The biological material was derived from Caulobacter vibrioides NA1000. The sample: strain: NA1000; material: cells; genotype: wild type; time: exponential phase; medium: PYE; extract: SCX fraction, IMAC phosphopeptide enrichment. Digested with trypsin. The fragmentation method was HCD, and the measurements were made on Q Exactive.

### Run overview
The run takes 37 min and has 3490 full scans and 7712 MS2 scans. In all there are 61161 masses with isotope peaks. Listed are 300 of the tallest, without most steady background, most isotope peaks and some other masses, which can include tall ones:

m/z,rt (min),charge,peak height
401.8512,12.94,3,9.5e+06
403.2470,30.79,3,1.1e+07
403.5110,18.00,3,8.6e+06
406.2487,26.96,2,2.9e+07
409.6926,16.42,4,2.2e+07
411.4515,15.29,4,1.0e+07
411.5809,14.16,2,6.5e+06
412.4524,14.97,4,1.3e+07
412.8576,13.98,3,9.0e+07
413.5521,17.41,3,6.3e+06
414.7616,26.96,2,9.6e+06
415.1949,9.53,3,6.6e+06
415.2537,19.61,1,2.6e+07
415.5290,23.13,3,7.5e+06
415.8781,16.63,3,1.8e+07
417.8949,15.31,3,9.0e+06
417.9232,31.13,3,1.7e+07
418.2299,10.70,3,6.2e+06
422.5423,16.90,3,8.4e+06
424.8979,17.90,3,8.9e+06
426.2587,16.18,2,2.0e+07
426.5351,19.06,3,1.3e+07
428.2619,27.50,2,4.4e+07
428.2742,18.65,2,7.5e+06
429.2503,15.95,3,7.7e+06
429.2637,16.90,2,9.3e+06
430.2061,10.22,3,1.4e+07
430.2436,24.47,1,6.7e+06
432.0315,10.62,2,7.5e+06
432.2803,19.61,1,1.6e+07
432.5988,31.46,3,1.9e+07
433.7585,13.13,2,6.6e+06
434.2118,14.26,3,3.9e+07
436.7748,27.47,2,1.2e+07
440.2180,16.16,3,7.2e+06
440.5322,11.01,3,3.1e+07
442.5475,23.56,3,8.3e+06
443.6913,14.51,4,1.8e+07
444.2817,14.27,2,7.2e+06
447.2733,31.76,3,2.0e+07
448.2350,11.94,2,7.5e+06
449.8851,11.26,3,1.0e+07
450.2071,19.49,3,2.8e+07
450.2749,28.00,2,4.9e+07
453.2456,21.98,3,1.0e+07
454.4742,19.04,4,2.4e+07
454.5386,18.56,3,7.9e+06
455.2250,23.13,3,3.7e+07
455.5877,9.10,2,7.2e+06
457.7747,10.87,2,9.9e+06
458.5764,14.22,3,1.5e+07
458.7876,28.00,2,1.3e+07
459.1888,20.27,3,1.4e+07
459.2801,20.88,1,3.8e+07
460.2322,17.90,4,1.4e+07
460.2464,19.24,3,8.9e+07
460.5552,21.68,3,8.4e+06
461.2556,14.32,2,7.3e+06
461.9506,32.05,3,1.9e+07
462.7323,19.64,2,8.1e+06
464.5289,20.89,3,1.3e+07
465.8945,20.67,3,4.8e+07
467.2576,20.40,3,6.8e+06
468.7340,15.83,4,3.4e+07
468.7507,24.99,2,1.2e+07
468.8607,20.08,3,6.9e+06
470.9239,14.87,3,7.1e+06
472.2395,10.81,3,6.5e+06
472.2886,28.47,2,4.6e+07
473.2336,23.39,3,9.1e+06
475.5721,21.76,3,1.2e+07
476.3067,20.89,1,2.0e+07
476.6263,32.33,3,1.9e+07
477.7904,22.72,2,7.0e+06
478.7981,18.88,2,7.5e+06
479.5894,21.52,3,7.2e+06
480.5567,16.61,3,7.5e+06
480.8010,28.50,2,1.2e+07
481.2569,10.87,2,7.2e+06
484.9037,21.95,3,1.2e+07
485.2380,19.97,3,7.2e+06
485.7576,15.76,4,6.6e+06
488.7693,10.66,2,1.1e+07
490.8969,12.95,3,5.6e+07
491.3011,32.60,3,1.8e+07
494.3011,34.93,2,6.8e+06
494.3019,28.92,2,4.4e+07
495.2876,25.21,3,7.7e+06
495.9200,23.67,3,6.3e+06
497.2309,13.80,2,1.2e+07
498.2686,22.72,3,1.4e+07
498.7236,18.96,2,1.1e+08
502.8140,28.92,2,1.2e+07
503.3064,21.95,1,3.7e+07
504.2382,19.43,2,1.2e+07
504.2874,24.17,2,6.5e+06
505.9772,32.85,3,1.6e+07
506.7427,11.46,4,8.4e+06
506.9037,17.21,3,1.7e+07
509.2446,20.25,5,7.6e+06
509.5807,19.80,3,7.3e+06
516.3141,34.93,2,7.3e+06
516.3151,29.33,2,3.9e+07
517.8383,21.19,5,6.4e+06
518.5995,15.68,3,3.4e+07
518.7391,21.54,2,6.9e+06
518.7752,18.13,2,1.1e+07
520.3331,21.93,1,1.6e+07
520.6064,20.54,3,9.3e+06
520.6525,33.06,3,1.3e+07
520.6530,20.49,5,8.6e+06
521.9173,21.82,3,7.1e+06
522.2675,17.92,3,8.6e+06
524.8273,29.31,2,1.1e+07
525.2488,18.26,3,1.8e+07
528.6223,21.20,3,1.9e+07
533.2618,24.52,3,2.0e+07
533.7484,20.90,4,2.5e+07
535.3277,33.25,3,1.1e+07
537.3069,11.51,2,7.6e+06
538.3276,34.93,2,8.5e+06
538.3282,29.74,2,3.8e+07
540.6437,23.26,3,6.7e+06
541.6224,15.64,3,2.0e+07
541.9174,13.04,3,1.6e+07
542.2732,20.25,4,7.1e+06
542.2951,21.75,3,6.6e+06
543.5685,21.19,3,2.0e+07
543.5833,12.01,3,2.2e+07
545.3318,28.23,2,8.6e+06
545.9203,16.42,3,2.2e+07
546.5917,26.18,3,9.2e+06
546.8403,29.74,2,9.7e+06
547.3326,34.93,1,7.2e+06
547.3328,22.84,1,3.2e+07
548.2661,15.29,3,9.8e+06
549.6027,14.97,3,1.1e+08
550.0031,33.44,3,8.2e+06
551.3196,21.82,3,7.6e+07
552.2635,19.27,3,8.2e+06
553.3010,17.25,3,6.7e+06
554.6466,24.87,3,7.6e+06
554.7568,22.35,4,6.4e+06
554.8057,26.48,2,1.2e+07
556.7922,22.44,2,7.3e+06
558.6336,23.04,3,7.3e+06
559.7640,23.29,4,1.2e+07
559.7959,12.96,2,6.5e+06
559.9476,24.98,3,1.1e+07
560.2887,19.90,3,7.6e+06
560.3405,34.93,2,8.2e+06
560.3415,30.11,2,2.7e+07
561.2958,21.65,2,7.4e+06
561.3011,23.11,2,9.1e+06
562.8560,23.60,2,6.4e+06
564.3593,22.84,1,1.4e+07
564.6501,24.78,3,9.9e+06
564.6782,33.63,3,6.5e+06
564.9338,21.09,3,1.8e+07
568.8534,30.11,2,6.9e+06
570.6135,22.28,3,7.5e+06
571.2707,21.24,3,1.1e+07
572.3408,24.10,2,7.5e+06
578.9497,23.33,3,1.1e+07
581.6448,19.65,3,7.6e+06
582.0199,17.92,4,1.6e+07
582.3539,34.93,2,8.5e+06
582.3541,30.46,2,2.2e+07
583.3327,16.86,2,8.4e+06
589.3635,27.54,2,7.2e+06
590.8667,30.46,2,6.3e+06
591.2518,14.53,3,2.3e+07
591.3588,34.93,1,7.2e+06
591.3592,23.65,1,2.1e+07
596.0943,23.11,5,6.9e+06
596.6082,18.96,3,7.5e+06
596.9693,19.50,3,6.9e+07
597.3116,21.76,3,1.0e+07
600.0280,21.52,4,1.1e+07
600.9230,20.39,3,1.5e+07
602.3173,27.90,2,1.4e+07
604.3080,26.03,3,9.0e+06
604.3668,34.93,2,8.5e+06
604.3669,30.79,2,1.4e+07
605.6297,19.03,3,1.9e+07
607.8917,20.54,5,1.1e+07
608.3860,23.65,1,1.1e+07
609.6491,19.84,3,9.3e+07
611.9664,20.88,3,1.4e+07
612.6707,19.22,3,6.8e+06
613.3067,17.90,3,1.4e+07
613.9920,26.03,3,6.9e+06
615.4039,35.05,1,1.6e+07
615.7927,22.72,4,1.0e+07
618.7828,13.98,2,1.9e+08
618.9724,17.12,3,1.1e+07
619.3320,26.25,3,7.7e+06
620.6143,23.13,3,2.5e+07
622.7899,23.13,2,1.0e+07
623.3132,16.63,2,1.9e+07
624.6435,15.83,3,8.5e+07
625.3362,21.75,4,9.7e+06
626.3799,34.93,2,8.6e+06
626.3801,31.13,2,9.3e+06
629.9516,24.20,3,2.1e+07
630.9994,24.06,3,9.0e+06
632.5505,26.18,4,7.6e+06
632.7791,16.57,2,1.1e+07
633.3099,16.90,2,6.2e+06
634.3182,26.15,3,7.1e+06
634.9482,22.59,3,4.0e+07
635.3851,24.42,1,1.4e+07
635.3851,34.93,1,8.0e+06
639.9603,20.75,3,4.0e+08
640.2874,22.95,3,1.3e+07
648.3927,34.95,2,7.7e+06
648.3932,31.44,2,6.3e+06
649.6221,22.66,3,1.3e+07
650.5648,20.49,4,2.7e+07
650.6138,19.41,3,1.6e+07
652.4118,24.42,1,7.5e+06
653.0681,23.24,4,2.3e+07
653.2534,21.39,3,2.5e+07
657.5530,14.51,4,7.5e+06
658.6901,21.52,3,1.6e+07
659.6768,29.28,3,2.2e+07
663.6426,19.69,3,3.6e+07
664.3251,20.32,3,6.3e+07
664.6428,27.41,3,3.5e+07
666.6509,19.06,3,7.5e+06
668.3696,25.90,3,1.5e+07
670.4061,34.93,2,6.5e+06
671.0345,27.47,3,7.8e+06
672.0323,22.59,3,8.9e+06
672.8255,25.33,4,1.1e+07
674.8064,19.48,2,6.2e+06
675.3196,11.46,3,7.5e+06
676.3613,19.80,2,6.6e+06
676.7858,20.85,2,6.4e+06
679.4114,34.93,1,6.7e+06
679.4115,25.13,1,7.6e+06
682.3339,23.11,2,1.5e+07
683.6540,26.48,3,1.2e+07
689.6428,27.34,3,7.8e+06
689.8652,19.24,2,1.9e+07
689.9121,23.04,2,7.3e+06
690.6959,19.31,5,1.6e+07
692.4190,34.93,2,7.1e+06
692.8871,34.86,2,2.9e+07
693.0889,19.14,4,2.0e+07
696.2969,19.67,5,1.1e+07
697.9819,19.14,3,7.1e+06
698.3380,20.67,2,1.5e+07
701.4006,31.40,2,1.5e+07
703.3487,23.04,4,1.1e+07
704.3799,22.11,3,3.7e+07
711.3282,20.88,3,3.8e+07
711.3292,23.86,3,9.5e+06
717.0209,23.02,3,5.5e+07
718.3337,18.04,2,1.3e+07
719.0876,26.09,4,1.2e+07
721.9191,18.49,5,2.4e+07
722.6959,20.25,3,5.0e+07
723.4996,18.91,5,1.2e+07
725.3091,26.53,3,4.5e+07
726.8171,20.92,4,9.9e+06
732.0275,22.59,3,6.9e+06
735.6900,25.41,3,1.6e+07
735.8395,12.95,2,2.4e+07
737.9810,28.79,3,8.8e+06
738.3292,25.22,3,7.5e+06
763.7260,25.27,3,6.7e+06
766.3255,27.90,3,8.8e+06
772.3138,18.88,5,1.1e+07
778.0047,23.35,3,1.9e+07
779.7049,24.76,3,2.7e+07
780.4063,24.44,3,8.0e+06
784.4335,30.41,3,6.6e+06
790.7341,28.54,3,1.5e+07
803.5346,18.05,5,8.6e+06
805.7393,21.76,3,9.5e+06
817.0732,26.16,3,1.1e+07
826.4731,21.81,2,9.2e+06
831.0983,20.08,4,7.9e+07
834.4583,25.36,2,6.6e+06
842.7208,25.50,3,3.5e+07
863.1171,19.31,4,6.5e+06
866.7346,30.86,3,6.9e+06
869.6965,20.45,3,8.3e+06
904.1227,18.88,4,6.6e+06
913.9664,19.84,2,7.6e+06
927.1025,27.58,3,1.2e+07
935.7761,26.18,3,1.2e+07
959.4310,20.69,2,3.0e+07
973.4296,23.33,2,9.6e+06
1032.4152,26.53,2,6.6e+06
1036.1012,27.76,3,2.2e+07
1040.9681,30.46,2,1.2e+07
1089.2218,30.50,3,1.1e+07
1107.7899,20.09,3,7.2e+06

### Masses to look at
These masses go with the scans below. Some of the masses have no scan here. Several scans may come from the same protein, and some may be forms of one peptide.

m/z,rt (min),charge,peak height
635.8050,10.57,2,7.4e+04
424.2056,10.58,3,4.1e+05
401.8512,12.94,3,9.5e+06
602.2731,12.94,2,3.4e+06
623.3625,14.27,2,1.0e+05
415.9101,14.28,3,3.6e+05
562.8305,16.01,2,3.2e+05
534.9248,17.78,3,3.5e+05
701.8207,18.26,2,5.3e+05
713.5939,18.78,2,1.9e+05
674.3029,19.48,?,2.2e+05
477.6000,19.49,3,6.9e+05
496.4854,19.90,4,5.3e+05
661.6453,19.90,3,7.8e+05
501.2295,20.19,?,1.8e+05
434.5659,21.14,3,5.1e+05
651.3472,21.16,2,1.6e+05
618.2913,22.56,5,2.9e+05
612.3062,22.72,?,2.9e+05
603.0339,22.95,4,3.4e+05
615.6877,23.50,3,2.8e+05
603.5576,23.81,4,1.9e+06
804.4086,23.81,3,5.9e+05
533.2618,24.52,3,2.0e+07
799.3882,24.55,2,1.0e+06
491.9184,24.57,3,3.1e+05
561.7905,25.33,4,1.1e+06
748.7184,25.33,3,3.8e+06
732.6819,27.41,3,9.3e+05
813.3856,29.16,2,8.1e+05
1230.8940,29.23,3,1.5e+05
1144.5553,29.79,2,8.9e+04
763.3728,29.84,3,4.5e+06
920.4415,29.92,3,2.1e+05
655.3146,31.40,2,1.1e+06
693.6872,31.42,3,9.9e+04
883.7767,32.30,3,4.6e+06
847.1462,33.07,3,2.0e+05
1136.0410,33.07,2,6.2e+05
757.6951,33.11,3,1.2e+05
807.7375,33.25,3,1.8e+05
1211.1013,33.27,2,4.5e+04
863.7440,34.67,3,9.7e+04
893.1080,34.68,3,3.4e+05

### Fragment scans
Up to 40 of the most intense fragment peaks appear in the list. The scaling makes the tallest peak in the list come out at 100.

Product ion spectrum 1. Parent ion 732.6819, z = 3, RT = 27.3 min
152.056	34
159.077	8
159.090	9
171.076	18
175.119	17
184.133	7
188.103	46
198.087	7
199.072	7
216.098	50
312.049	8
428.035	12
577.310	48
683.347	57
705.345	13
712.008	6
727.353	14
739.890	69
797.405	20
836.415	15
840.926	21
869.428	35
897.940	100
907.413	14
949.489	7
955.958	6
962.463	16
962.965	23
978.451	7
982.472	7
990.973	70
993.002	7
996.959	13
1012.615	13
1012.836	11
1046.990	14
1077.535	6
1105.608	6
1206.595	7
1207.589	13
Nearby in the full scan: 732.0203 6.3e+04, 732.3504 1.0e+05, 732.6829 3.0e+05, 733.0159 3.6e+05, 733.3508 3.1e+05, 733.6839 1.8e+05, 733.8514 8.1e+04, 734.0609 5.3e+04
Sequences that fit:
* NTGEGGSDLPDLTAEFNFRR: 99%
Source protein: Peptidyl-prolyl cis-trans isomerase (CCNA_01653, A0A0H3C9Y1)
Interpreted peaks:
y1	175.119
y9²⁺	577.310
y11²⁺	683.347
y12²⁺	739.890
y13²⁺	797.405
y14²⁺	840.926
y15²⁺	869.428
y16²⁺	897.940
y17²⁺	962.463
y18²⁺	990.973
b2	216.098
b2-H2O	198.087
b2-NH3	199.072
a2	188.103
int. TG	159.077
y17²⁺+i	962.965

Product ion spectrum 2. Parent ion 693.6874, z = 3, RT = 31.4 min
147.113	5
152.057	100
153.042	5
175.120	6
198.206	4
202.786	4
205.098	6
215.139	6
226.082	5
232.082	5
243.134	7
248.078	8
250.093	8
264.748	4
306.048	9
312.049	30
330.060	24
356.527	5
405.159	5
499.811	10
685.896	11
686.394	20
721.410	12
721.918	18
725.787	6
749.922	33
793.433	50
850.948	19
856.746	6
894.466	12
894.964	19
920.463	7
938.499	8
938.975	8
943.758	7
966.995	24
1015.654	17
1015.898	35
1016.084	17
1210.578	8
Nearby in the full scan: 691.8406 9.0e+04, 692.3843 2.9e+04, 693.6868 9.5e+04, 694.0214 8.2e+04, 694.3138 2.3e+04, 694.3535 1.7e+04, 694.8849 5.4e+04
Sequences that fit:
* FGSSDSGASLGDILGAALRER: 90%
Source protein: 30S ribosomal protein S1 (CCNA_03702, A0A0H3CCW5)
Interpreted peaks:
y1	175.120
y9²⁺	499.811
y13²⁺	685.896
y14²⁺	721.410
y15²⁺	749.922
y16²⁺	793.433
y17²⁺	850.948
y18²⁺	894.466
b2	205.098
y14²⁺+i	721.918
y18²⁺+i	894.964

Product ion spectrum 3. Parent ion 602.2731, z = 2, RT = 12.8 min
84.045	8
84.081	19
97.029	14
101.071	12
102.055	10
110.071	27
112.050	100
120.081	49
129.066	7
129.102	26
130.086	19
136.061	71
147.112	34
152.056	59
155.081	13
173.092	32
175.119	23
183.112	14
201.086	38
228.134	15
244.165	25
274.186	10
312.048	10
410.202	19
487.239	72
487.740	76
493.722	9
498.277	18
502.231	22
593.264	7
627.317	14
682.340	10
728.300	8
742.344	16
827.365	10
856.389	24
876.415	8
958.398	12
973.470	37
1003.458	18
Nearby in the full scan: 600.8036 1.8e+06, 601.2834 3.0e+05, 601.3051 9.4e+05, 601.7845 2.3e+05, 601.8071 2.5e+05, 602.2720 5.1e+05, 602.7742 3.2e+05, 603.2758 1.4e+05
Sequences that fit:
* AEFNDESHVR: 99%
Source protein: Peptidyl-prolyl cis-trans isomerase (CCNA_01655, A0A0H3C7Y1)
Interpreted peaks:
y1	175.119
y2	274.186
y4	498.277
y5	627.317
y6	742.344
y7	856.389
y8	1003.458
y8²⁺	502.231
b2	201.086
y8-NH3²⁺	493.722
a2	173.092
precursor-H2O²⁺	593.264
imm. E-H2O	84.045
imm. E	102.055
imm. H	110.071
imm. F	120.081
Looks chimeric with: GAVPGHEGSYVK [z=2] - b2 129.066, y1 147.112, b3 228.134, y6 682.340, y8 876.415, y9 973.470

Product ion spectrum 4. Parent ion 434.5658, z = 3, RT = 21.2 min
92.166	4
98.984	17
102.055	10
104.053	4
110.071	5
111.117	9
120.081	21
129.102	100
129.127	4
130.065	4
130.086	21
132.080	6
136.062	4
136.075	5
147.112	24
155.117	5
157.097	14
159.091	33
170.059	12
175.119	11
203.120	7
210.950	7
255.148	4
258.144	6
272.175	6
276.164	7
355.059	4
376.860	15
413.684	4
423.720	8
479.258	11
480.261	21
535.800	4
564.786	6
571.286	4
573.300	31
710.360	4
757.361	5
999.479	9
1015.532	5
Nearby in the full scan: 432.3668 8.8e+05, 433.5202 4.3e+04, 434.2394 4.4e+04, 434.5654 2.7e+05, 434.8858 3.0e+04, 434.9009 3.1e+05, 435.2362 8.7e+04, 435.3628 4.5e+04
Sequences that fit:
* GVWLDRGELEK: 99%
Source protein: Zn finger TFIIB-family transcription factor (CCNA_02595, A0A0H3CCI4)
Interpreted peaks:
y1	147.112
y7²⁺	423.720
y8²⁺	480.261
y9²⁺	573.300
b2	157.097
b5	571.286
y1-NH3	130.086
y2-H2O	258.144
y9-NH3²⁺	564.786
b6-NH3	710.360
a2	129.102
imm. E	102.055
imm. W	159.091

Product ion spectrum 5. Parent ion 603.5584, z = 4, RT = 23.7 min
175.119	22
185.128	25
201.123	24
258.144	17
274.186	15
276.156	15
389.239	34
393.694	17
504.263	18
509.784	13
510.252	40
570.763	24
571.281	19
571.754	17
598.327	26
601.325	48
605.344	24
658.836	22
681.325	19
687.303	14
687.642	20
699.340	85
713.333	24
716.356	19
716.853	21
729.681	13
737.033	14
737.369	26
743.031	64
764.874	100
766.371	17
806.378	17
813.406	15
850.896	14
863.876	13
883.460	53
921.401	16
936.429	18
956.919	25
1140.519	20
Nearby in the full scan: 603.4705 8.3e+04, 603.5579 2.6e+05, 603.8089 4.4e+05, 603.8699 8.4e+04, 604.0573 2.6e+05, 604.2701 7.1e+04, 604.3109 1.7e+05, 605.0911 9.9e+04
Sequences that fit:
* AIQRELGDPDDARDELIDLEK: 99%
Source protein: Lon protease (lon, B8GX12)
Interpreted peaks:
y2	276.156
y3	389.239
y4	504.263
y10²⁺	601.325
y11²⁺	658.836
y12²⁺	716.356
y13²⁺	764.874
y13³⁺	510.252
y15²⁺	850.896
y19³⁺	743.031
b2	185.128
b5	598.327
b8	883.460
y2-H2O	258.144
y12²⁺+i	716.853

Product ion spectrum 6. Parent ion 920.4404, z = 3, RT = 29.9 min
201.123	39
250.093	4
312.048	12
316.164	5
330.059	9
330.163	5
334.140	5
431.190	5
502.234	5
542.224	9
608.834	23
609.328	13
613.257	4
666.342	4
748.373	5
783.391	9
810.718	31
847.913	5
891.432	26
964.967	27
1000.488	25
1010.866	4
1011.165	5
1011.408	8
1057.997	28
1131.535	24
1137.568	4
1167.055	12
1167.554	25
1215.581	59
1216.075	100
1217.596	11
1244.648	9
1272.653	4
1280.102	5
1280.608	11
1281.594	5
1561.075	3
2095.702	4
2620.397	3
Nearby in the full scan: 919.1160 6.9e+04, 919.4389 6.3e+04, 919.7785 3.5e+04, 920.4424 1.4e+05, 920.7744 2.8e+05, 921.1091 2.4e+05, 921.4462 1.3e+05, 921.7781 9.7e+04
Sequences that fit:
* SLEPAFDAFSEAYDSGRQQVVWTR: 99%
Source protein: Anthranilate synthase component 1 (trpE, A0A0H3C9J6)
Interpreted peaks:
y10²⁺	608.834
y11²⁺	666.342
y13²⁺	783.391
y14²⁺	847.913
y15²⁺	891.432
y16²⁺	964.967
y17²⁺	1000.488
y18²⁺	1057.997
y19²⁺	1131.535
y20²⁺	1167.055
y21²⁺	1215.581
y21³⁺	810.718
y22²⁺	1280.102
b2	201.123
b3	330.163
int. PAF	316.164
int. AFD	334.140
int. PAFD	431.190
int. PAFDA	502.234
y20²⁺+i	1167.554
y21²⁺+i	1216.075
y22²⁺+i	1280.608

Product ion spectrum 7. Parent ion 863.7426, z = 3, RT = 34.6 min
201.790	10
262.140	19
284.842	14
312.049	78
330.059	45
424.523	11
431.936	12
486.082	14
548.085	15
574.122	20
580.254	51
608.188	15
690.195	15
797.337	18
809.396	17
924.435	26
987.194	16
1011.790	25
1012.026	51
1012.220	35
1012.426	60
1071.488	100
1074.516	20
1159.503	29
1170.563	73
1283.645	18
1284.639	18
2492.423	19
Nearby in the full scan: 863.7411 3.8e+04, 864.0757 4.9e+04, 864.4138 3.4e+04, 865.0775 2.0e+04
Sequences that fit:
* TPNPDSANSQFFIVFDDATFLDK: 90%
Source protein: Peptidyl-prolyl cis-trans isomerase (CCNA_01655, A0A0H3C7Y1)
Interpreted peaks:
y2	262.140
y7	809.396
y8	924.435
y9	1071.488
y10	1170.563
y11	1283.645
b8	797.337
b10	1012.426
b11	1159.503
y11+i	1284.639

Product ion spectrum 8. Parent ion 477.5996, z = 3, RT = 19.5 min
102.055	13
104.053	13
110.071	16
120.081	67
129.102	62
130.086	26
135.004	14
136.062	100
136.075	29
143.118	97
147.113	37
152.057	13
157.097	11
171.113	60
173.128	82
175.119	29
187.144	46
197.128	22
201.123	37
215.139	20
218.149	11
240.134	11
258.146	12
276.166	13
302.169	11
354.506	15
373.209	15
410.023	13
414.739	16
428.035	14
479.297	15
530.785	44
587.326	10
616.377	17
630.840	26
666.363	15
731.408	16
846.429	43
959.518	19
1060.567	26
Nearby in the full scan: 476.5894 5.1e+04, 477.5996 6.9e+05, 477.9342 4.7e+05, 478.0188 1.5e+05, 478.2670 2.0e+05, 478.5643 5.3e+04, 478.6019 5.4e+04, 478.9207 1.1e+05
Sequences that fit:
* VASITIDDERLAK: 99%
Source protein: Lon protease (lon, B8GX12)
Interpreted peaks:
y1	147.113
y2	218.149
y5	616.377
y6	731.408
y7	846.429
y8	959.518
y9	1060.567
y9²⁺	530.785
y10²⁺	587.326
y11²⁺	630.840
y12²⁺	666.363
b2	171.113
b3	258.146
y1-H2O	129.102
y1-NH3	130.086
y2-NH3	201.123
b3-H2O	240.134
a2	143.118
int. IT-CO	187.144
int. IT-H2O	197.128
int. IT	215.139
int. SIT	302.169
int. ASIT	373.209
imm. E	102.055

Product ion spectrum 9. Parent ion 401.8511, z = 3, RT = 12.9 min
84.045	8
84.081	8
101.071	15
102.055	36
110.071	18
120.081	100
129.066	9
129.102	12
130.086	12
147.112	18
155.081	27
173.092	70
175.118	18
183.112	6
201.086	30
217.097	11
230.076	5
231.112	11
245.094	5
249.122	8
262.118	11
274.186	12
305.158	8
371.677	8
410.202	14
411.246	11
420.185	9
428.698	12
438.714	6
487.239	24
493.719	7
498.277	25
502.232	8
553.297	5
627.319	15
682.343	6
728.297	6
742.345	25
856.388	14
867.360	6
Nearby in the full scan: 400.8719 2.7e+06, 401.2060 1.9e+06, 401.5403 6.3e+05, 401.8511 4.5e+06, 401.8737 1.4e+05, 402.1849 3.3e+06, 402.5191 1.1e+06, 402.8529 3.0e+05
The same neutral mass as scan 3, at another charge and at about the same time. Recurring here: that scan's b2, y1, y2, y4, y5, y6, y7 and y8²⁺.
Sequences that fit:
* AEFNDESHVR: 99%
Source protein: Peptidyl-prolyl cis-trans isomerase (CCNA_01655, A0A0H3C7Y1)
Interpreted peaks:
y1	175.118
y2	274.186
y3	411.246
y4	498.277
y5	627.319
y6	742.345
y6²⁺	371.677
y7	856.388
y7²⁺	428.698
y8²⁺	502.232
b2	201.086
y5-H2O²⁺	305.158
y7-NH3²⁺	420.185
y8-NH3²⁺	493.719
a2	173.092
int. ND	230.076
int. FN	262.118
imm. E-H2O	84.045
imm. E	102.055
imm. H	110.071
imm. F	120.081

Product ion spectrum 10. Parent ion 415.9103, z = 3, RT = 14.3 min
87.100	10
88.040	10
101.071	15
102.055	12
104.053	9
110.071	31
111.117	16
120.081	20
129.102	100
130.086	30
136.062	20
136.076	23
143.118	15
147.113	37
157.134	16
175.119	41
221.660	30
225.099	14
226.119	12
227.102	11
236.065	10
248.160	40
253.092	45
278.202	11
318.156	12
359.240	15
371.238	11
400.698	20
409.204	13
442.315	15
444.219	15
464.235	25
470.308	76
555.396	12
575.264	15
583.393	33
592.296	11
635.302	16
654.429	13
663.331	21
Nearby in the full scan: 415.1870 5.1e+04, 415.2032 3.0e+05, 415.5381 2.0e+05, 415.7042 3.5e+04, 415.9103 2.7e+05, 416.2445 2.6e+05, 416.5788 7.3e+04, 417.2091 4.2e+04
Sequences that fit:
* LRTVIAQTDTK: 99%
Source protein: PspA/IM30 family regulatory protein (CCNA_02447, A0A0H3CC43)
Interpreted peaks:
y1	147.113
y2	248.160
y4	464.235
y5	592.296
y6	663.331
b3	371.238
b4	470.308
b5	583.393
b6	654.429
y1-H2O	129.102
y1-NH3	130.086
y5-NH3	575.264
a4	442.315
a5	555.396
imm. D	88.040
imm. Q	101.071

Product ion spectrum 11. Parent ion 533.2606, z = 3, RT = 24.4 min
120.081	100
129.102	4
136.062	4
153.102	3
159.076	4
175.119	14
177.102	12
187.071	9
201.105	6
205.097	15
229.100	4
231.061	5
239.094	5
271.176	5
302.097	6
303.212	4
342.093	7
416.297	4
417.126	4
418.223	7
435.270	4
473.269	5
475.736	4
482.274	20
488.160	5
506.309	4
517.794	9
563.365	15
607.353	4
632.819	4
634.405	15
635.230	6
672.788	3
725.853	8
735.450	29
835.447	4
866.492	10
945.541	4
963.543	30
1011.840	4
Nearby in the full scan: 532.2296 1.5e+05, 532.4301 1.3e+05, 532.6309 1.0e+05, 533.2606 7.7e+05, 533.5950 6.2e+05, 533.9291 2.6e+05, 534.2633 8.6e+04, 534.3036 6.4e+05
Sequences that fit:
* FGEDDAPMTAFIRK: 99%
Source protein: 30S ribosomal protein S1 (CCNA_03702, A0A0H3CCW5)
Interpreted peaks:
y2	303.212
y3	416.297
y4	563.365
y5	634.405
y6	735.450
y7	866.492
y8	963.543
y8²⁺	482.274
y9²⁺	517.794
y11²⁺	632.819
y13²⁺	725.853
b2	205.097
b6	635.230
y1-H2O	129.102
y8-H2O	945.541
y8-H2O²⁺	473.269
a2	177.102
int. GE-CO	159.076
int. GE	187.071
int. PM-CO	201.105
int. PM	229.100
int. DD	231.061
int. GED	302.097
int. GEDD	417.126
imm. F	120.081

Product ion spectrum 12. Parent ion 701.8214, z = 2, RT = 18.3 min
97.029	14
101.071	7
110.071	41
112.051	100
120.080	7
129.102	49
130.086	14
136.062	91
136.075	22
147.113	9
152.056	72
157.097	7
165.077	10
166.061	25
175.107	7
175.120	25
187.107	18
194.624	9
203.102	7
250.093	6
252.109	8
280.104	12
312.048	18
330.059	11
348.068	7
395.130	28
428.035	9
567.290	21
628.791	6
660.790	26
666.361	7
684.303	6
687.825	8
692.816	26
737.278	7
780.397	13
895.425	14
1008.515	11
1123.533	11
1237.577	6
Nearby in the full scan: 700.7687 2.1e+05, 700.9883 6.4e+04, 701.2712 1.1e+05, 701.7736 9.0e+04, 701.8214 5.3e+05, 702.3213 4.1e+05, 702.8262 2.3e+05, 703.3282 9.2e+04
Sequences that fit:
* [Formyl]-HNDLDNVGYTAR: 90%
Source protein: Alanine--tRNA ligase (alaS, Q9A5C1)
Interpreted peaks:
y1	175.120
y5	567.290
y6	666.361
y7	780.397
y8	895.425
y9	1008.515
y10	1123.533
y11	1237.577
b1	166.061
b2	280.104
b3	395.130
b6	737.278
a2	252.109
precursor-H2O²⁺	692.816
imm. H	110.071
imm. Y	136.075

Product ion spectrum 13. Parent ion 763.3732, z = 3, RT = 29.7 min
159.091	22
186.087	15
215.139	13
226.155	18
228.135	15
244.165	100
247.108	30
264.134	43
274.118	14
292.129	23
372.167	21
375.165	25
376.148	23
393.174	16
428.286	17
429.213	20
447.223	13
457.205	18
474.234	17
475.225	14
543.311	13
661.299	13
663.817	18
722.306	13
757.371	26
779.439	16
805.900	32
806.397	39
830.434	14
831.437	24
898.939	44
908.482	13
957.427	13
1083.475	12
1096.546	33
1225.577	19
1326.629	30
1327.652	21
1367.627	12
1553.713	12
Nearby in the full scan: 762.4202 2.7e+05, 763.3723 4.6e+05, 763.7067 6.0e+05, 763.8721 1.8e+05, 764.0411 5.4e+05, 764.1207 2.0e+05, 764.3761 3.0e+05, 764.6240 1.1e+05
Sequences that fit:
* QYTVWGQVTEGMEHVDALPK: 99%
Source protein: Peptidyl-prolyl cis-trans isomerase (CCNA_01655, A0A0H3C7Y1)
Interpreted peaks:
y2	244.165
y4	428.286
y5	543.311
y7	779.439
y8	908.482
y10	1096.546
y11	1225.577
y12	1326.629
y12²⁺	663.817
y15²⁺	805.900
y16²⁺	898.939
b2	292.129
b3	393.174
y2-H2O	226.155
b2-H2O	274.118
b3-H2O	375.165
b3-NH3	376.148
b4-H2O	474.234
b4-NH3	475.225
b5-NH3	661.299
b17-H2O²⁺	957.427
a2	264.134
precursor-H2O³⁺	757.371
int. GQ	186.087
int. QV	228.135
int. WGQ	372.167
imm. W	159.091
y15²⁺+i	806.397

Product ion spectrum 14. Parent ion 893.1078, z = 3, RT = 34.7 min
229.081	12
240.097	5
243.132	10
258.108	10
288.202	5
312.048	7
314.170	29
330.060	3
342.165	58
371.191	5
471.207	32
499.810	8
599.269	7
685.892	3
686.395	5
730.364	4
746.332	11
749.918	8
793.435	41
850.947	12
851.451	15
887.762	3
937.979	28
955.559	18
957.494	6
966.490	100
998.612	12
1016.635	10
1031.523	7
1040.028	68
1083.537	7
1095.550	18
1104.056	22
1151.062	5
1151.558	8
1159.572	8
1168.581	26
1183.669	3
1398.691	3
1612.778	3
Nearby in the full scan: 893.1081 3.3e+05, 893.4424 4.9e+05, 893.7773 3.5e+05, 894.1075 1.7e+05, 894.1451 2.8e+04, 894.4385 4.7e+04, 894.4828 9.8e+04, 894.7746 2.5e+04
Sequences that fit:
* [Formyl]-EAIEQFGSSDSGASLGDILGAALRER: 40%
Source protein: 30S ribosomal protein S1 (CCNA_03702, A0A0H3CCW5), if the peptide is right
Interpreted peaks:
y9	998.612
y9²⁺	499.810
y13²⁺	685.892
y15²⁺	749.918
y16²⁺	793.435
y17²⁺	850.947
y19²⁺	937.979
y20²⁺	966.490
y21²⁺	1040.028
y22²⁺	1104.056
y23²⁺	1168.581
b2	229.081
b3	342.165
b4	471.207
b5	599.269
b6	746.332
y20-H2O²⁺	957.494
y21-NH3²⁺	1031.523
y22-NH3²⁺	1095.550
y23-H2O²⁺	1159.572
a3	314.170
int. EQ-H2O	240.097
int. IE	243.132
int. EQ	258.108
int. IEQ	371.191
y13²⁺+i	686.395
y17²⁺+i	851.451

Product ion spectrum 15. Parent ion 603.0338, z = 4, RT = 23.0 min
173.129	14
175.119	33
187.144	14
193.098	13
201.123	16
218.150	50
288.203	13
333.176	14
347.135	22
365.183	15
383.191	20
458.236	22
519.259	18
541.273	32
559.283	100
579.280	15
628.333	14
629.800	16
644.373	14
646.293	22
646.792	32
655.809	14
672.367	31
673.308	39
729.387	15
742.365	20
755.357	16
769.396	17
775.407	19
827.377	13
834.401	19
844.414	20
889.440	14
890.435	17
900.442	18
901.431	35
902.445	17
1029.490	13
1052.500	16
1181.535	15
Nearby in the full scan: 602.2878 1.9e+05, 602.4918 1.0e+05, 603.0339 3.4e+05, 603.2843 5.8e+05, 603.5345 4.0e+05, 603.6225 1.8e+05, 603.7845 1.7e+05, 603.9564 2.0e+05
Sequences that fit:
* TRAETIGDGYSTQEMHLWDAK: 99%
Source protein: Acyl-CoA thioesterase II (CCNA_02557, A0A0H3CCF3)
Interpreted peaks:
y2	218.150
y3	333.176
y4	519.259
y6	769.396
y7	900.442
y8	1029.490
y9²⁺	579.280
y10²⁺	629.800
y11²⁺	673.308
b4	458.236
b5	559.283
b6	672.367
b7	729.387
b8	844.414
b9	901.431
b14²⁺	755.357
y2-NH3	201.123
b5-H2O	541.273
b8-NH3	827.377
a6	644.373

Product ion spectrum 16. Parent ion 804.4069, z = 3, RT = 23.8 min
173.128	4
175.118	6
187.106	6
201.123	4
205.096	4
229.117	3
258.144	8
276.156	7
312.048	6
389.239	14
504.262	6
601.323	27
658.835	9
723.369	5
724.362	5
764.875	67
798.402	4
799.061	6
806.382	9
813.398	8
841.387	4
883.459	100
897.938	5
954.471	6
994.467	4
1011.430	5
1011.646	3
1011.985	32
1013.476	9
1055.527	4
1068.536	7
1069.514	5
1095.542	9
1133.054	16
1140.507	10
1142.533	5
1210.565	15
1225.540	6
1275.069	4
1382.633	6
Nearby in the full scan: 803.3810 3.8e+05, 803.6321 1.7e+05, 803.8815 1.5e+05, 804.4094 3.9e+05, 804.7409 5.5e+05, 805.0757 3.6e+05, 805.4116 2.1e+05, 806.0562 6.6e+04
The same neutral mass as scan 5, in a different charge state and at about the same time. Recurring here: that scan's b8, y2, y3, y4, y10²⁺, y11²⁺ and y13²⁺.
Sequences that fit:
* AIQRELGDPDDARDELIDLEK: 90%
Source protein: Lon protease (lon, B8GX12)
Interpreted peaks:
y2	276.156
y3	389.239
y4	504.262
y10²⁺	601.323
y11²⁺	658.835
y13²⁺	764.875
b8	883.459
b10	1095.542
b11	1210.565
b15²⁺	841.387
b16²⁺	897.938
b17²⁺	954.471
b18²⁺	1011.985
b19²⁺	1068.536
b20²⁺	1133.054
y2-H2O	258.144
precursor-H2O³⁺	798.402
int. ID-CO	201.123
int. ID	229.117

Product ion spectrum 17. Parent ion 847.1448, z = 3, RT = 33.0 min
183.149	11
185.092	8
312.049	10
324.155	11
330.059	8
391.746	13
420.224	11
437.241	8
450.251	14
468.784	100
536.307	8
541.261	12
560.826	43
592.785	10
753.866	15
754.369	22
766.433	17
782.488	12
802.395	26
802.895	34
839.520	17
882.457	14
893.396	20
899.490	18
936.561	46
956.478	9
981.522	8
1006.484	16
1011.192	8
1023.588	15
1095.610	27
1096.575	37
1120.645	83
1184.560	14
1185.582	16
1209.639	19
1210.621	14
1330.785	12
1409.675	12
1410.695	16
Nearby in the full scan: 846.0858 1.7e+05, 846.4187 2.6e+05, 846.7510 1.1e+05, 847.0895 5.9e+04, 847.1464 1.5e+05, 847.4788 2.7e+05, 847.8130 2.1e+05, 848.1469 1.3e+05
Sequences that fit:
* TGGPEVLEVVDLPLPSPGPGQILVR: 90%
Source protein: Quinone oxidoreductase (qor, A0A0H3CEK4)
Interpreted peaks:
y7	782.488
y7²⁺	391.746
y9	936.561
y9²⁺	468.784
y10	1023.588
y11	1120.645
y11²⁺	560.826
y13	1330.785
b6	541.261
b9	882.457
b10	981.522
b12	1209.639
int. PS	185.092

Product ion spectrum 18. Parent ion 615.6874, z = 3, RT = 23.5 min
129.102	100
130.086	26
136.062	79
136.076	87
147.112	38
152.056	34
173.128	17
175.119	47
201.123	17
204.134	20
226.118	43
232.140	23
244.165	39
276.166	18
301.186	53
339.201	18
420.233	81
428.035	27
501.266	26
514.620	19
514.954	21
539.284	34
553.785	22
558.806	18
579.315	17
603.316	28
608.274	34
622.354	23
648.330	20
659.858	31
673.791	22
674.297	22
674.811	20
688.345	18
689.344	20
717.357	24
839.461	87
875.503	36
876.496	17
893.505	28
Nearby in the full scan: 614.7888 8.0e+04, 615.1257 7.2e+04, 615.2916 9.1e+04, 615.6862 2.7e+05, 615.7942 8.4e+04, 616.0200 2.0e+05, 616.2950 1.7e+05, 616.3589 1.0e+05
Sequences that fit:
* KVPPEALASIPQIAEPGK: 90%
Source protein: Lon protease (lon, B8GX12)
Interpreted peaks:
y1	147.112
y2	204.134
y3	301.186
y5	501.266
y8	839.461
y8²⁺	420.233
b5²⁺	276.166
b6	622.354
b9	893.505
y1-H2O	129.102
y1-NH3	130.086
b9-H2O	875.503
int. IPQ	339.201
int. PQIAE	539.284
int. PPEALA	579.315

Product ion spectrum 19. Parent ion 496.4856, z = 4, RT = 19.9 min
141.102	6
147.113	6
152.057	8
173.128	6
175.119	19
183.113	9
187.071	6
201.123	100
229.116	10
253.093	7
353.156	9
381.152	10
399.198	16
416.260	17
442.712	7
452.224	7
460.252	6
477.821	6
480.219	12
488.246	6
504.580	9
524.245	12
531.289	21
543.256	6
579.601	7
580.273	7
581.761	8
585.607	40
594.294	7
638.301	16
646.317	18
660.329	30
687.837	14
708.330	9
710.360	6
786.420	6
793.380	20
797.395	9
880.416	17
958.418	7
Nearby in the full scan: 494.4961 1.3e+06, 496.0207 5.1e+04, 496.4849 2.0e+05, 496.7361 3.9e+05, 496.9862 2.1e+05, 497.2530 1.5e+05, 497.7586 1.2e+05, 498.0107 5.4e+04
Sequences that fit:
* DLGADHVIDYSHEDVAAR: 99%
Source protein: Quinone oxidoreductase (qor, A0A0H3CEK4)
Interpreted peaks:
y1	175.119
y4	416.260
y5	531.289
y6	660.329
y7	797.395
y7²⁺	399.198
y8²⁺	442.712
y9²⁺	524.245
y10²⁺	581.761
y11²⁺	638.301
y12²⁺	687.837
y13³⁺	504.580
y16³⁺	585.607
b2	229.116
b7	708.330
a2	201.123
int. AD	187.071
int. DH	253.093
int. GADH	381.152

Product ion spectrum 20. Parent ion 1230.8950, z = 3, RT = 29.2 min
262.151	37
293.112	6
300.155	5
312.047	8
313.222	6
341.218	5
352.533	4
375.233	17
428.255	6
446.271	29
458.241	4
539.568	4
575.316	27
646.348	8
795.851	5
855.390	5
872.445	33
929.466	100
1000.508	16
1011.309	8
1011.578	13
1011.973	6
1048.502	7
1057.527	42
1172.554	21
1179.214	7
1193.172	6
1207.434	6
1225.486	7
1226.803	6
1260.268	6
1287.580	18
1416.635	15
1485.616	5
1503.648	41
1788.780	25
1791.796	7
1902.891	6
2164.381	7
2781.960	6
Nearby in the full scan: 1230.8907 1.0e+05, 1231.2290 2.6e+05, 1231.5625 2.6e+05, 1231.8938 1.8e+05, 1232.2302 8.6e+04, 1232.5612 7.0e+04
Sequences that fit:
* AAVVSFTDQESYYEAQIGEVSEDDGAGPEAEALSR: 99%
Source protein: Lon protease (lon, B8GX12)
Interpreted peaks:
y2	262.151
y3	375.233
y4	446.271
y6	646.348
y8	872.445
y9	929.466
y10	1000.508
y11	1057.527
y12	1172.554
y13	1287.580
y14	1416.635
y15	1503.648
y18	1788.780
b4	341.218
b5	428.255
b6	575.316
b10	1048.502
b17	1902.891
y15-H2O	1485.616
a4	313.222
int. YE	293.112
int. IGE	300.155

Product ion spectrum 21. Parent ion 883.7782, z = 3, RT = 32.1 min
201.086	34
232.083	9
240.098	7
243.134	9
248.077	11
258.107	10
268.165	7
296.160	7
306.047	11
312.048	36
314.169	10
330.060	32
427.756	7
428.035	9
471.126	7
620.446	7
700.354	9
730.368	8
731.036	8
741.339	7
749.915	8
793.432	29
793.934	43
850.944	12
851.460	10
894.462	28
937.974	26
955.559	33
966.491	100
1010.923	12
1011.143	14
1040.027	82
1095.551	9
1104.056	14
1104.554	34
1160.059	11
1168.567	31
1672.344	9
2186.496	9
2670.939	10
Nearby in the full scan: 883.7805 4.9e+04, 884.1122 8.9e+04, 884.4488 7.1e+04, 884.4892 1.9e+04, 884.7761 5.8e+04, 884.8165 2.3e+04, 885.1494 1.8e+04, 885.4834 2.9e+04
Relative to scan 2, this peptide measures about 570.27 Da heavier. Recurring here: that scan's y15²⁺, y16²⁺, y17²⁺ and y18²⁺.
Sequences that fit:
* EAIEQFGSSDSGASLGDILGAALRER: 90%
Source protein: 30S ribosomal protein S1 (CCNA_03702, A0A0H3CCW5)
Interpreted peaks:
y15²⁺	749.915
y16²⁺	793.432
y17²⁺	850.944
y18²⁺	894.462
y19²⁺	937.974
y20²⁺	966.491
y21²⁺	1040.027
y22²⁺	1104.056
y23²⁺	1168.567
b2	201.086
b3	314.169
y22-NH3²⁺	1095.551
y23-NH3²⁺	1160.059
b3-H2O	296.160
int. EQ-H2O	240.098
int. IE	243.134
int. EQ	258.107
y16²⁺+i	793.934
y22²⁺+i	1104.554

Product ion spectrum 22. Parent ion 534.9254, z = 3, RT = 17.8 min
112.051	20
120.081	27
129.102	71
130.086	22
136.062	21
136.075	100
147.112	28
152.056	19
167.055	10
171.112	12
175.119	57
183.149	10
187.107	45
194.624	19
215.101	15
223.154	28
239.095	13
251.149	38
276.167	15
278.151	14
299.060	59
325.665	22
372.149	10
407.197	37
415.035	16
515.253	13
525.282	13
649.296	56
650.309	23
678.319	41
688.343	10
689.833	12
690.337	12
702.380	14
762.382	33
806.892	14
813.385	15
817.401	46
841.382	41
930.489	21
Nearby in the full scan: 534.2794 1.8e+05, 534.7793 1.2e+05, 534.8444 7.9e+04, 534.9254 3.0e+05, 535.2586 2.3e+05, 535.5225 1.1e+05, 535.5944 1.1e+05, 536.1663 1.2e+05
Sequences that fit:
* TQREYYLNEQMK: 99%
Source protein: Lon protease (lon, B8GX12)
Interpreted peaks:
y1	147.112
y2	278.151
y5	649.296
y6	762.382
b4	515.253
b5	678.319
b6	841.382
y1-H2O	129.102
y1-NH3	130.086
a6	813.385
int. NEQ	372.149
imm. Y	136.075

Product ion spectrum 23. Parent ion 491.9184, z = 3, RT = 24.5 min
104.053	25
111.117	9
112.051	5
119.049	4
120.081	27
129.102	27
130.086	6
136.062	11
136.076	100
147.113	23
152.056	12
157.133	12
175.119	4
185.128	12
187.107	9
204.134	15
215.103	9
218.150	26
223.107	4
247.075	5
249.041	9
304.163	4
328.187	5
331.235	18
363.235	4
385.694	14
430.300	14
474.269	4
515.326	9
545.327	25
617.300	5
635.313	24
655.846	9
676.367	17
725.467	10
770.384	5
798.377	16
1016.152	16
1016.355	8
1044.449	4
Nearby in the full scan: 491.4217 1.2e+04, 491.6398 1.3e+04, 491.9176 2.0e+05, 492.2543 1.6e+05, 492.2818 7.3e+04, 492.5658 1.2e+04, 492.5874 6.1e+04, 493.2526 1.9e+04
Sequences that fit:
* YDRLSYMDVLAK: 99%
Source protein: Uridylate kinase (pyrH, Q9A705)
Interpreted peaks:
y1	147.113
y2	218.150
y3	331.235
y4	430.300
y5	545.327
y6	676.367
y11²⁺	655.846
b5	635.313
b6	798.377
b8	1044.449
y1-H2O	129.102
y1-NH3	130.086
b5-H2O	617.300
a6	770.384
int. LA-CO	157.133
int. LA	185.128
int. DV-CO	187.107
int. DV	215.103
int. MD	247.075
int. DVL	328.187
imm. M	104.053
imm. Y	136.076

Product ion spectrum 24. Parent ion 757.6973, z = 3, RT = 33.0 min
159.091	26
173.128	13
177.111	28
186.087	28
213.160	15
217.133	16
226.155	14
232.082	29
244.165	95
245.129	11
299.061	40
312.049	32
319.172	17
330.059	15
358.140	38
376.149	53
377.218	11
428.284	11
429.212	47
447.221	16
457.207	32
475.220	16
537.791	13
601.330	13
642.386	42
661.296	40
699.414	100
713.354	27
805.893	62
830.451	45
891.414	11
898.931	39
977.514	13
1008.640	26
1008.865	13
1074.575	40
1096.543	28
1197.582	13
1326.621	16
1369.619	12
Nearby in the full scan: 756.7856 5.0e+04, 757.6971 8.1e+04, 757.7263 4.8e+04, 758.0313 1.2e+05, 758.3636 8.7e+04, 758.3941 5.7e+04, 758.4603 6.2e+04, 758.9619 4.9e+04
Against scan 13, this peptide measures about 17.03 Da lighter. Recurring here: scan 13's y2, y4, y10, y12, y15²⁺ and y16²⁺. Moved by the same mass: scan 13's b3 to 376.149.
Sequences that fit:
* [Gln->pyro-Glu]-QYTVWGQVTEGMEHVDALPK: 90%
Source protein: Peptidyl-prolyl cis-trans isomerase (CCNA_01655, A0A0H3C7Y1)
Interpreted peaks:
y2	244.165
y4	428.284
y6	642.386
y10	1096.543
y12	1326.621
y13²⁺	713.354
y15²⁺	805.893
y16²⁺	898.931
b3	376.149
b4	475.220
b5	661.296
y2-H2O	226.155
b3-H2O	358.140
b4-H2O	457.207
a4	447.221
int. GQ	186.087
imm. W	159.091
Looks chimeric with: LVIGAWNAENEPFMGPLISGR [z=3] - b2 213.160, y3 319.172, y7 699.414, y8 830.451, y10 1074.575, b11 1197.582

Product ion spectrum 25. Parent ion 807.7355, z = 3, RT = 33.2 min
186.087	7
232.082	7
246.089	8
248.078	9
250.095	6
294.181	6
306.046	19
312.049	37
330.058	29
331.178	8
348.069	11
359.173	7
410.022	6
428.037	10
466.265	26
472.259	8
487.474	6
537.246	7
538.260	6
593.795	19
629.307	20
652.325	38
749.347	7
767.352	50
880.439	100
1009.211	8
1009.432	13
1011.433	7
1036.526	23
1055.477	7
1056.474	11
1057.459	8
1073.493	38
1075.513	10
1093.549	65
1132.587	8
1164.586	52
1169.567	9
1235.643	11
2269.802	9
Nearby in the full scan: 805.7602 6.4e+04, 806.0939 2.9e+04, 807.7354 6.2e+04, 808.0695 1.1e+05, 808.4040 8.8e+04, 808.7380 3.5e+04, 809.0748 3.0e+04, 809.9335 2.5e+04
Sequences that fit:
* GMGLLDEATANLAAGGVLDGETAFK: 99%
Source protein: Alanine--tRNA ligase (alaS, Q9A5C1)
Interpreted peaks:
y2	294.181
y4	466.265
y6	652.325
y7	767.352
y8	880.439
y10	1036.526
y11	1093.549
y12	1164.586
b3	246.089
b4	359.173
b5	472.259
b11	1073.493
y7-H2O	749.347
b11-H2O	1055.477
b11-NH3	1056.474
a4	331.178
int. AN	186.087

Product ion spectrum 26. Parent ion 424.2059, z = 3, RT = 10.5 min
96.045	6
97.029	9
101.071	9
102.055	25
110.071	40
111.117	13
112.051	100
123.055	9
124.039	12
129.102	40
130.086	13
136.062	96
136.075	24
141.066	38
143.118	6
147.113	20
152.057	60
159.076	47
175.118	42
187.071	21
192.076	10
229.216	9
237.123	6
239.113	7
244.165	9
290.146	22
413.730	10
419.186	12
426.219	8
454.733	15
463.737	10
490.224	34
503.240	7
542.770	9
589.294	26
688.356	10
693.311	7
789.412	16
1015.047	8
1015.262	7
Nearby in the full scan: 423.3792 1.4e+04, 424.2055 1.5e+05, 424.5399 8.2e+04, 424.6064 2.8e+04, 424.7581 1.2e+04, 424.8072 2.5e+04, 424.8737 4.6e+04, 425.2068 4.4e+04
Sequences that fit:
* GEGTHTVVAEDR: 99%
Source protein: Uridylate kinase (pyrH, Q9A705)
Interpreted peaks:
y1	175.118
y2	290.146
y3	419.186
y4	490.224
y5	589.294
y6	688.356
y7	789.412
y8²⁺	463.737
y10²⁺	542.770
b2	187.071
y8-H2O²⁺	454.733
a2	159.076
imm. E	102.055
imm. H	110.071

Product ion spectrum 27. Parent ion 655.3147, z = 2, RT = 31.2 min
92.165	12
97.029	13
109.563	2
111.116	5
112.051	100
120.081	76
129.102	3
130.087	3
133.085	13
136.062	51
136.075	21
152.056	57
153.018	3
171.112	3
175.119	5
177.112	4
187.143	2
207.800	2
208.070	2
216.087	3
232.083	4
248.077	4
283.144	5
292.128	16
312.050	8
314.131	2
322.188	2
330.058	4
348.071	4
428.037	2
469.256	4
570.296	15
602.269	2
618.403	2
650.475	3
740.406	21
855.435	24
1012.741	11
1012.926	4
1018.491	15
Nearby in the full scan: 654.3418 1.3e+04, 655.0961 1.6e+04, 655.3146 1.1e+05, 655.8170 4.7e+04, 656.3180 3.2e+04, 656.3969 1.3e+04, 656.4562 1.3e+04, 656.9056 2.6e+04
Sequences that fit:
* SGFYDGLTFFR: 99%
Source protein: Peptidyl-prolyl cis-trans isomerase (CCNA_01653, A0A0H3C9Y1)
Interpreted peaks:
y1	175.119
y2	322.188
y3	469.256
y4	570.296
y6	740.406
y7	855.435
y8	1018.491
b3	292.128
imm. F	120.081
imm. Y	136.075

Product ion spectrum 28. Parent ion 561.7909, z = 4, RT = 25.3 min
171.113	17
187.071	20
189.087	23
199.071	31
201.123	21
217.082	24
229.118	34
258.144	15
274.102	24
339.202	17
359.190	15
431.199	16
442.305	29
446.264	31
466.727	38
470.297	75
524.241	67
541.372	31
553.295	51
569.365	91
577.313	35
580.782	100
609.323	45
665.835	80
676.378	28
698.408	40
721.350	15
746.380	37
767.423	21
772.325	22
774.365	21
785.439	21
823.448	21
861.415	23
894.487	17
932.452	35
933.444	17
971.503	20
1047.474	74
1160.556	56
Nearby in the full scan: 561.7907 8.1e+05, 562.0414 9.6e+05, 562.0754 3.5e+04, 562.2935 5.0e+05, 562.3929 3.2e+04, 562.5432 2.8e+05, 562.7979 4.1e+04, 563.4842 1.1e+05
Sequences that fit:
* KIDLVESEGILDADHYGLEK: 99%
Source protein: Lon protease (lon, B8GX12)
Interpreted peaks:
y4	446.264
y5	609.323
y6	746.380
y7	861.415
y8	932.452
y8²⁺	466.727
y9	1047.474
y9²⁺	524.241
y10	1160.556
y10²⁺	580.782
y12²⁺	665.835
b4	470.297
b5	569.365
b6	698.408
b7	785.439
b9	971.503
y2-H2O	258.144
y13-H2O²⁺	721.350
b3-H2O	339.202
b7-H2O	767.423
a4	442.305
a5	541.372
int. GI	171.113
int. EG	187.071
int. ES-CO	189.087
int. ES-H2O	199.071
int. ID-CO	201.123
int. ES	217.082
int. ID	229.118
int. SEG	274.102

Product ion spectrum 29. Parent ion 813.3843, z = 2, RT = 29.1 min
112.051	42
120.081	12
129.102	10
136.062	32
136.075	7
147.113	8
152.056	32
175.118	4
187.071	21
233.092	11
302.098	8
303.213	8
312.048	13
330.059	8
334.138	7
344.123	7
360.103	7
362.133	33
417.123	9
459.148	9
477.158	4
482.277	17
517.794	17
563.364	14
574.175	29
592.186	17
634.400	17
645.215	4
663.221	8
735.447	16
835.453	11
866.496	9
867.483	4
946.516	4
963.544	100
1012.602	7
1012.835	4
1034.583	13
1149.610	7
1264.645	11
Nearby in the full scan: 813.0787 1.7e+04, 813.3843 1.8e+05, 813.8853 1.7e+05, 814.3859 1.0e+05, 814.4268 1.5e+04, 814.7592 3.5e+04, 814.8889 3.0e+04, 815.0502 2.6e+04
Against scan 11, the neutral mass is about 27.99 Da heavier. Recurring here: scan 11's y2, y4, y5, y6, y7, y8, y8²⁺ and y9²⁺. Shifted by that mass: scan 11's b2 to 233.092, b6 to 663.221.
Sequences that fit:
* [Formyl]-FGEDDAPMTAFIRK: 65%
Source protein: 30S ribosomal protein S1 (CCNA_03702, A0A0H3CCW5), if the peptide is right
Interpreted peaks:
y1	147.113
y2	303.213
y4	563.364
y5	634.400
y6	735.447
y7	866.496
y8	963.544
y8²⁺	482.277
y9	1034.583
y9²⁺	517.794
y10	1149.610
y11	1264.645
b2	233.092
b3	362.133
b4	477.158
b5	592.186
b6	663.221
y1-H2O	129.102
y8-NH3	946.516
b3-H2O	344.123
b4-H2O	459.148
b5-H2O	574.175
b6-H2O	645.215
a3	334.138
int. GE	187.071
int. GED	302.098
int. EDD	360.103
int. GEDD	417.123
imm. F	120.081

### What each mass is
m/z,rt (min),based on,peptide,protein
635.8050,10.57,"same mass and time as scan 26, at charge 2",GEGTHTVVAEDR,pyrH
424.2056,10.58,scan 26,GEGTHTVVAEDR,pyrH
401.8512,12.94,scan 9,AEFNDESHVR,Peptidyl-prolyl cis-trans isomerase (A0A0H3C7Y1)
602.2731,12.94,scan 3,AEFNDESHVR,Peptidyl-prolyl cis-trans isomerase (A0A0H3C7Y1)
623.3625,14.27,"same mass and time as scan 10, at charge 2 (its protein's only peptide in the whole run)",LRTVIAQTDTK,PspA/IM30 family regulatory protein (A0A0H3CC43) (rests on one peptide)
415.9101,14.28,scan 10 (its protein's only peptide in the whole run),LRTVIAQTDTK,PspA/IM30 family regulatory protein (A0A0H3CC43) (rests on one peptide)
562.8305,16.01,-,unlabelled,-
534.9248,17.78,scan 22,TQREYYLNEQMK,lon
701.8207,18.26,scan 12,[Formyl]-HNDLDNVGYTAR,alaS
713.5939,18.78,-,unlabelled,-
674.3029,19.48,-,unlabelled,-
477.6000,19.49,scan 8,VASITIDDERLAK,lon
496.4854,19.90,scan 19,DLGADHVIDYSHEDVAAR,qor
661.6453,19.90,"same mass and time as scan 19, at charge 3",DLGADHVIDYSHEDVAAR,qor
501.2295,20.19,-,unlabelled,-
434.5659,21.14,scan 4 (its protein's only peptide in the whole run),GVWLDRGELEK,Zn finger TFIIB-family transcription factor (A0A0H3CCI4) (rests on one peptide)
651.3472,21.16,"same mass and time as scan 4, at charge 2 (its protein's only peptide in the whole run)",GVWLDRGELEK,Zn finger TFIIB-family transcription factor (A0A0H3CCI4) (rests on one peptide)
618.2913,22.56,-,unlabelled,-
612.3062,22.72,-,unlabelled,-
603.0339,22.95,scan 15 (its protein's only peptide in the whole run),TRAETIGDGYSTQEMHLWDAK,Acyl-CoA thioesterase II (A0A0H3CCF3) (rests on one peptide)
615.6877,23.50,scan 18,KVPPEALASIPQIAEPGK,lon
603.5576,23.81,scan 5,AIQRELGDPDDARDELIDLEK,lon
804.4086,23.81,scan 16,AIQRELGDPDDARDELIDLEK,lon
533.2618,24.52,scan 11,FGEDDAPMTAFIRK,30S ribosomal protein S1 (A0A0H3CCW5)
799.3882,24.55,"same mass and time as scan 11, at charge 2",FGEDDAPMTAFIRK,30S ribosomal protein S1 (A0A0H3CCW5)
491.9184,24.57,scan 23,YDRLSYMDVLAK,pyrH
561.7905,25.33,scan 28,KIDLVESEGILDADHYGLEK,lon
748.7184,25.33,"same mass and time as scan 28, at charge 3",KIDLVESEGILDADHYGLEK,lon
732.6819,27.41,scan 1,NTGEGGSDLPDLTAEFNFRR,Peptidyl-prolyl cis-trans isomerase (A0A0H3C9Y1)
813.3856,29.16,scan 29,[Formyl]-FGEDDAPMTAFIRK (uncertain),"30S ribosomal protein S1 (A0A0H3CCW5), if the peptide is right"
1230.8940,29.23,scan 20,AAVVSFTDQESYYEAQIGEVSEDDGAGPEAEALSR,lon
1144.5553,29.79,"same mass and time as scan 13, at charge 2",QYTVWGQVTEGMEHVDALPK,Peptidyl-prolyl cis-trans isomerase (A0A0H3C7Y1)
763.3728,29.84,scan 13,QYTVWGQVTEGMEHVDALPK,Peptidyl-prolyl cis-trans isomerase (A0A0H3C7Y1)
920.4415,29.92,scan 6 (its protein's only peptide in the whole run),SLEPAFDAFSEAYDSGRQQVVWTR,trpE (rests on one peptide)
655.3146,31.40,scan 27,SGFYDGLTFFR,Peptidyl-prolyl cis-trans isomerase (A0A0H3C9Y1)
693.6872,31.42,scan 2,FGSSDSGASLGDILGAALRER,30S ribosomal protein S1 (A0A0H3CCW5)
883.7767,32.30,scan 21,EAIEQFGSSDSGASLGDILGAALRER,30S ribosomal protein S1 (A0A0H3CCW5)
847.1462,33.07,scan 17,TGGPEVLEVVDLPLPSPGPGQILVR,qor
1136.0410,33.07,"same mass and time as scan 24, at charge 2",[Gln->pyro-Glu]-QYTVWGQVTEGMEHVDALPK,Peptidyl-prolyl cis-trans isomerase (A0A0H3C7Y1)
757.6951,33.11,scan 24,[Gln->pyro-Glu]-QYTVWGQVTEGMEHVDALPK,Peptidyl-prolyl cis-trans isomerase (A0A0H3C7Y1)
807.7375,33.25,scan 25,GMGLLDEATANLAAGGVLDGETAFK,alaS
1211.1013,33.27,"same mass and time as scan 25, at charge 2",GMGLLDEATANLAAGGVLDGETAFK,alaS
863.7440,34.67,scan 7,TPNPDSANSQFFIVFDDATFLDK,Peptidyl-prolyl cis-trans isomerase (A0A0H3C7Y1)
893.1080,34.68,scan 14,[Formyl]-EAIEQFGSSDSGASLGDILGAALRER (only a guess),"30S ribosomal protein S1 (A0A0H3CCW5), if the peptide is right"

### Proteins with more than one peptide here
- Scans 1 and 27: 2 peptides of Peptidyl-prolyl cis-trans isomerase (CCNA_01653, A0A0H3C9Y1). These scans cover residues 70-80 and 94-113 of its 277 residues.
- Scans 2, 11 and 21: 3 peptides of 30S ribosomal protein S1 (CCNA_03702, A0A0H3CCW5). These scans cover residues 478-491 and 540-565 of its 569 residues. Scans 14 and 29 may belong here too.
- Scans 3, 7, 9, 13 and 24: 3 peptides of Peptidyl-prolyl cis-trans isomerase (CCNA_01655, A0A0H3C7Y1). These scans cover residues 77-86 and 94-136 of its 155 residues.
- Scans 5, 8, 16, 18, 20, 22 and 28: 6 peptides of Lon protease (lon, B8GX12). These scans cover residues 94-128, 143-160, 220-252, 306-325 and 560-572 of its 799 residues.
- Scans 12 and 25: 2 peptides of Alanine--tRNA ligase (alaS, Q9A5C1). These scans cover residues 74-85 and 366-390 of its 880 residues.
- Scans 17 and 19: 2 peptides of Quinone oxidoreductase (qor, A0A0H3CEK4). These scans cover residues 9-33 and 180-197 of its 321 residues.
- Scans 23 and 26: 2 peptides of Uridylate kinase (pyrH, Q9A705). These scans cover residues 185-196 and 233-244 of its 246 residues.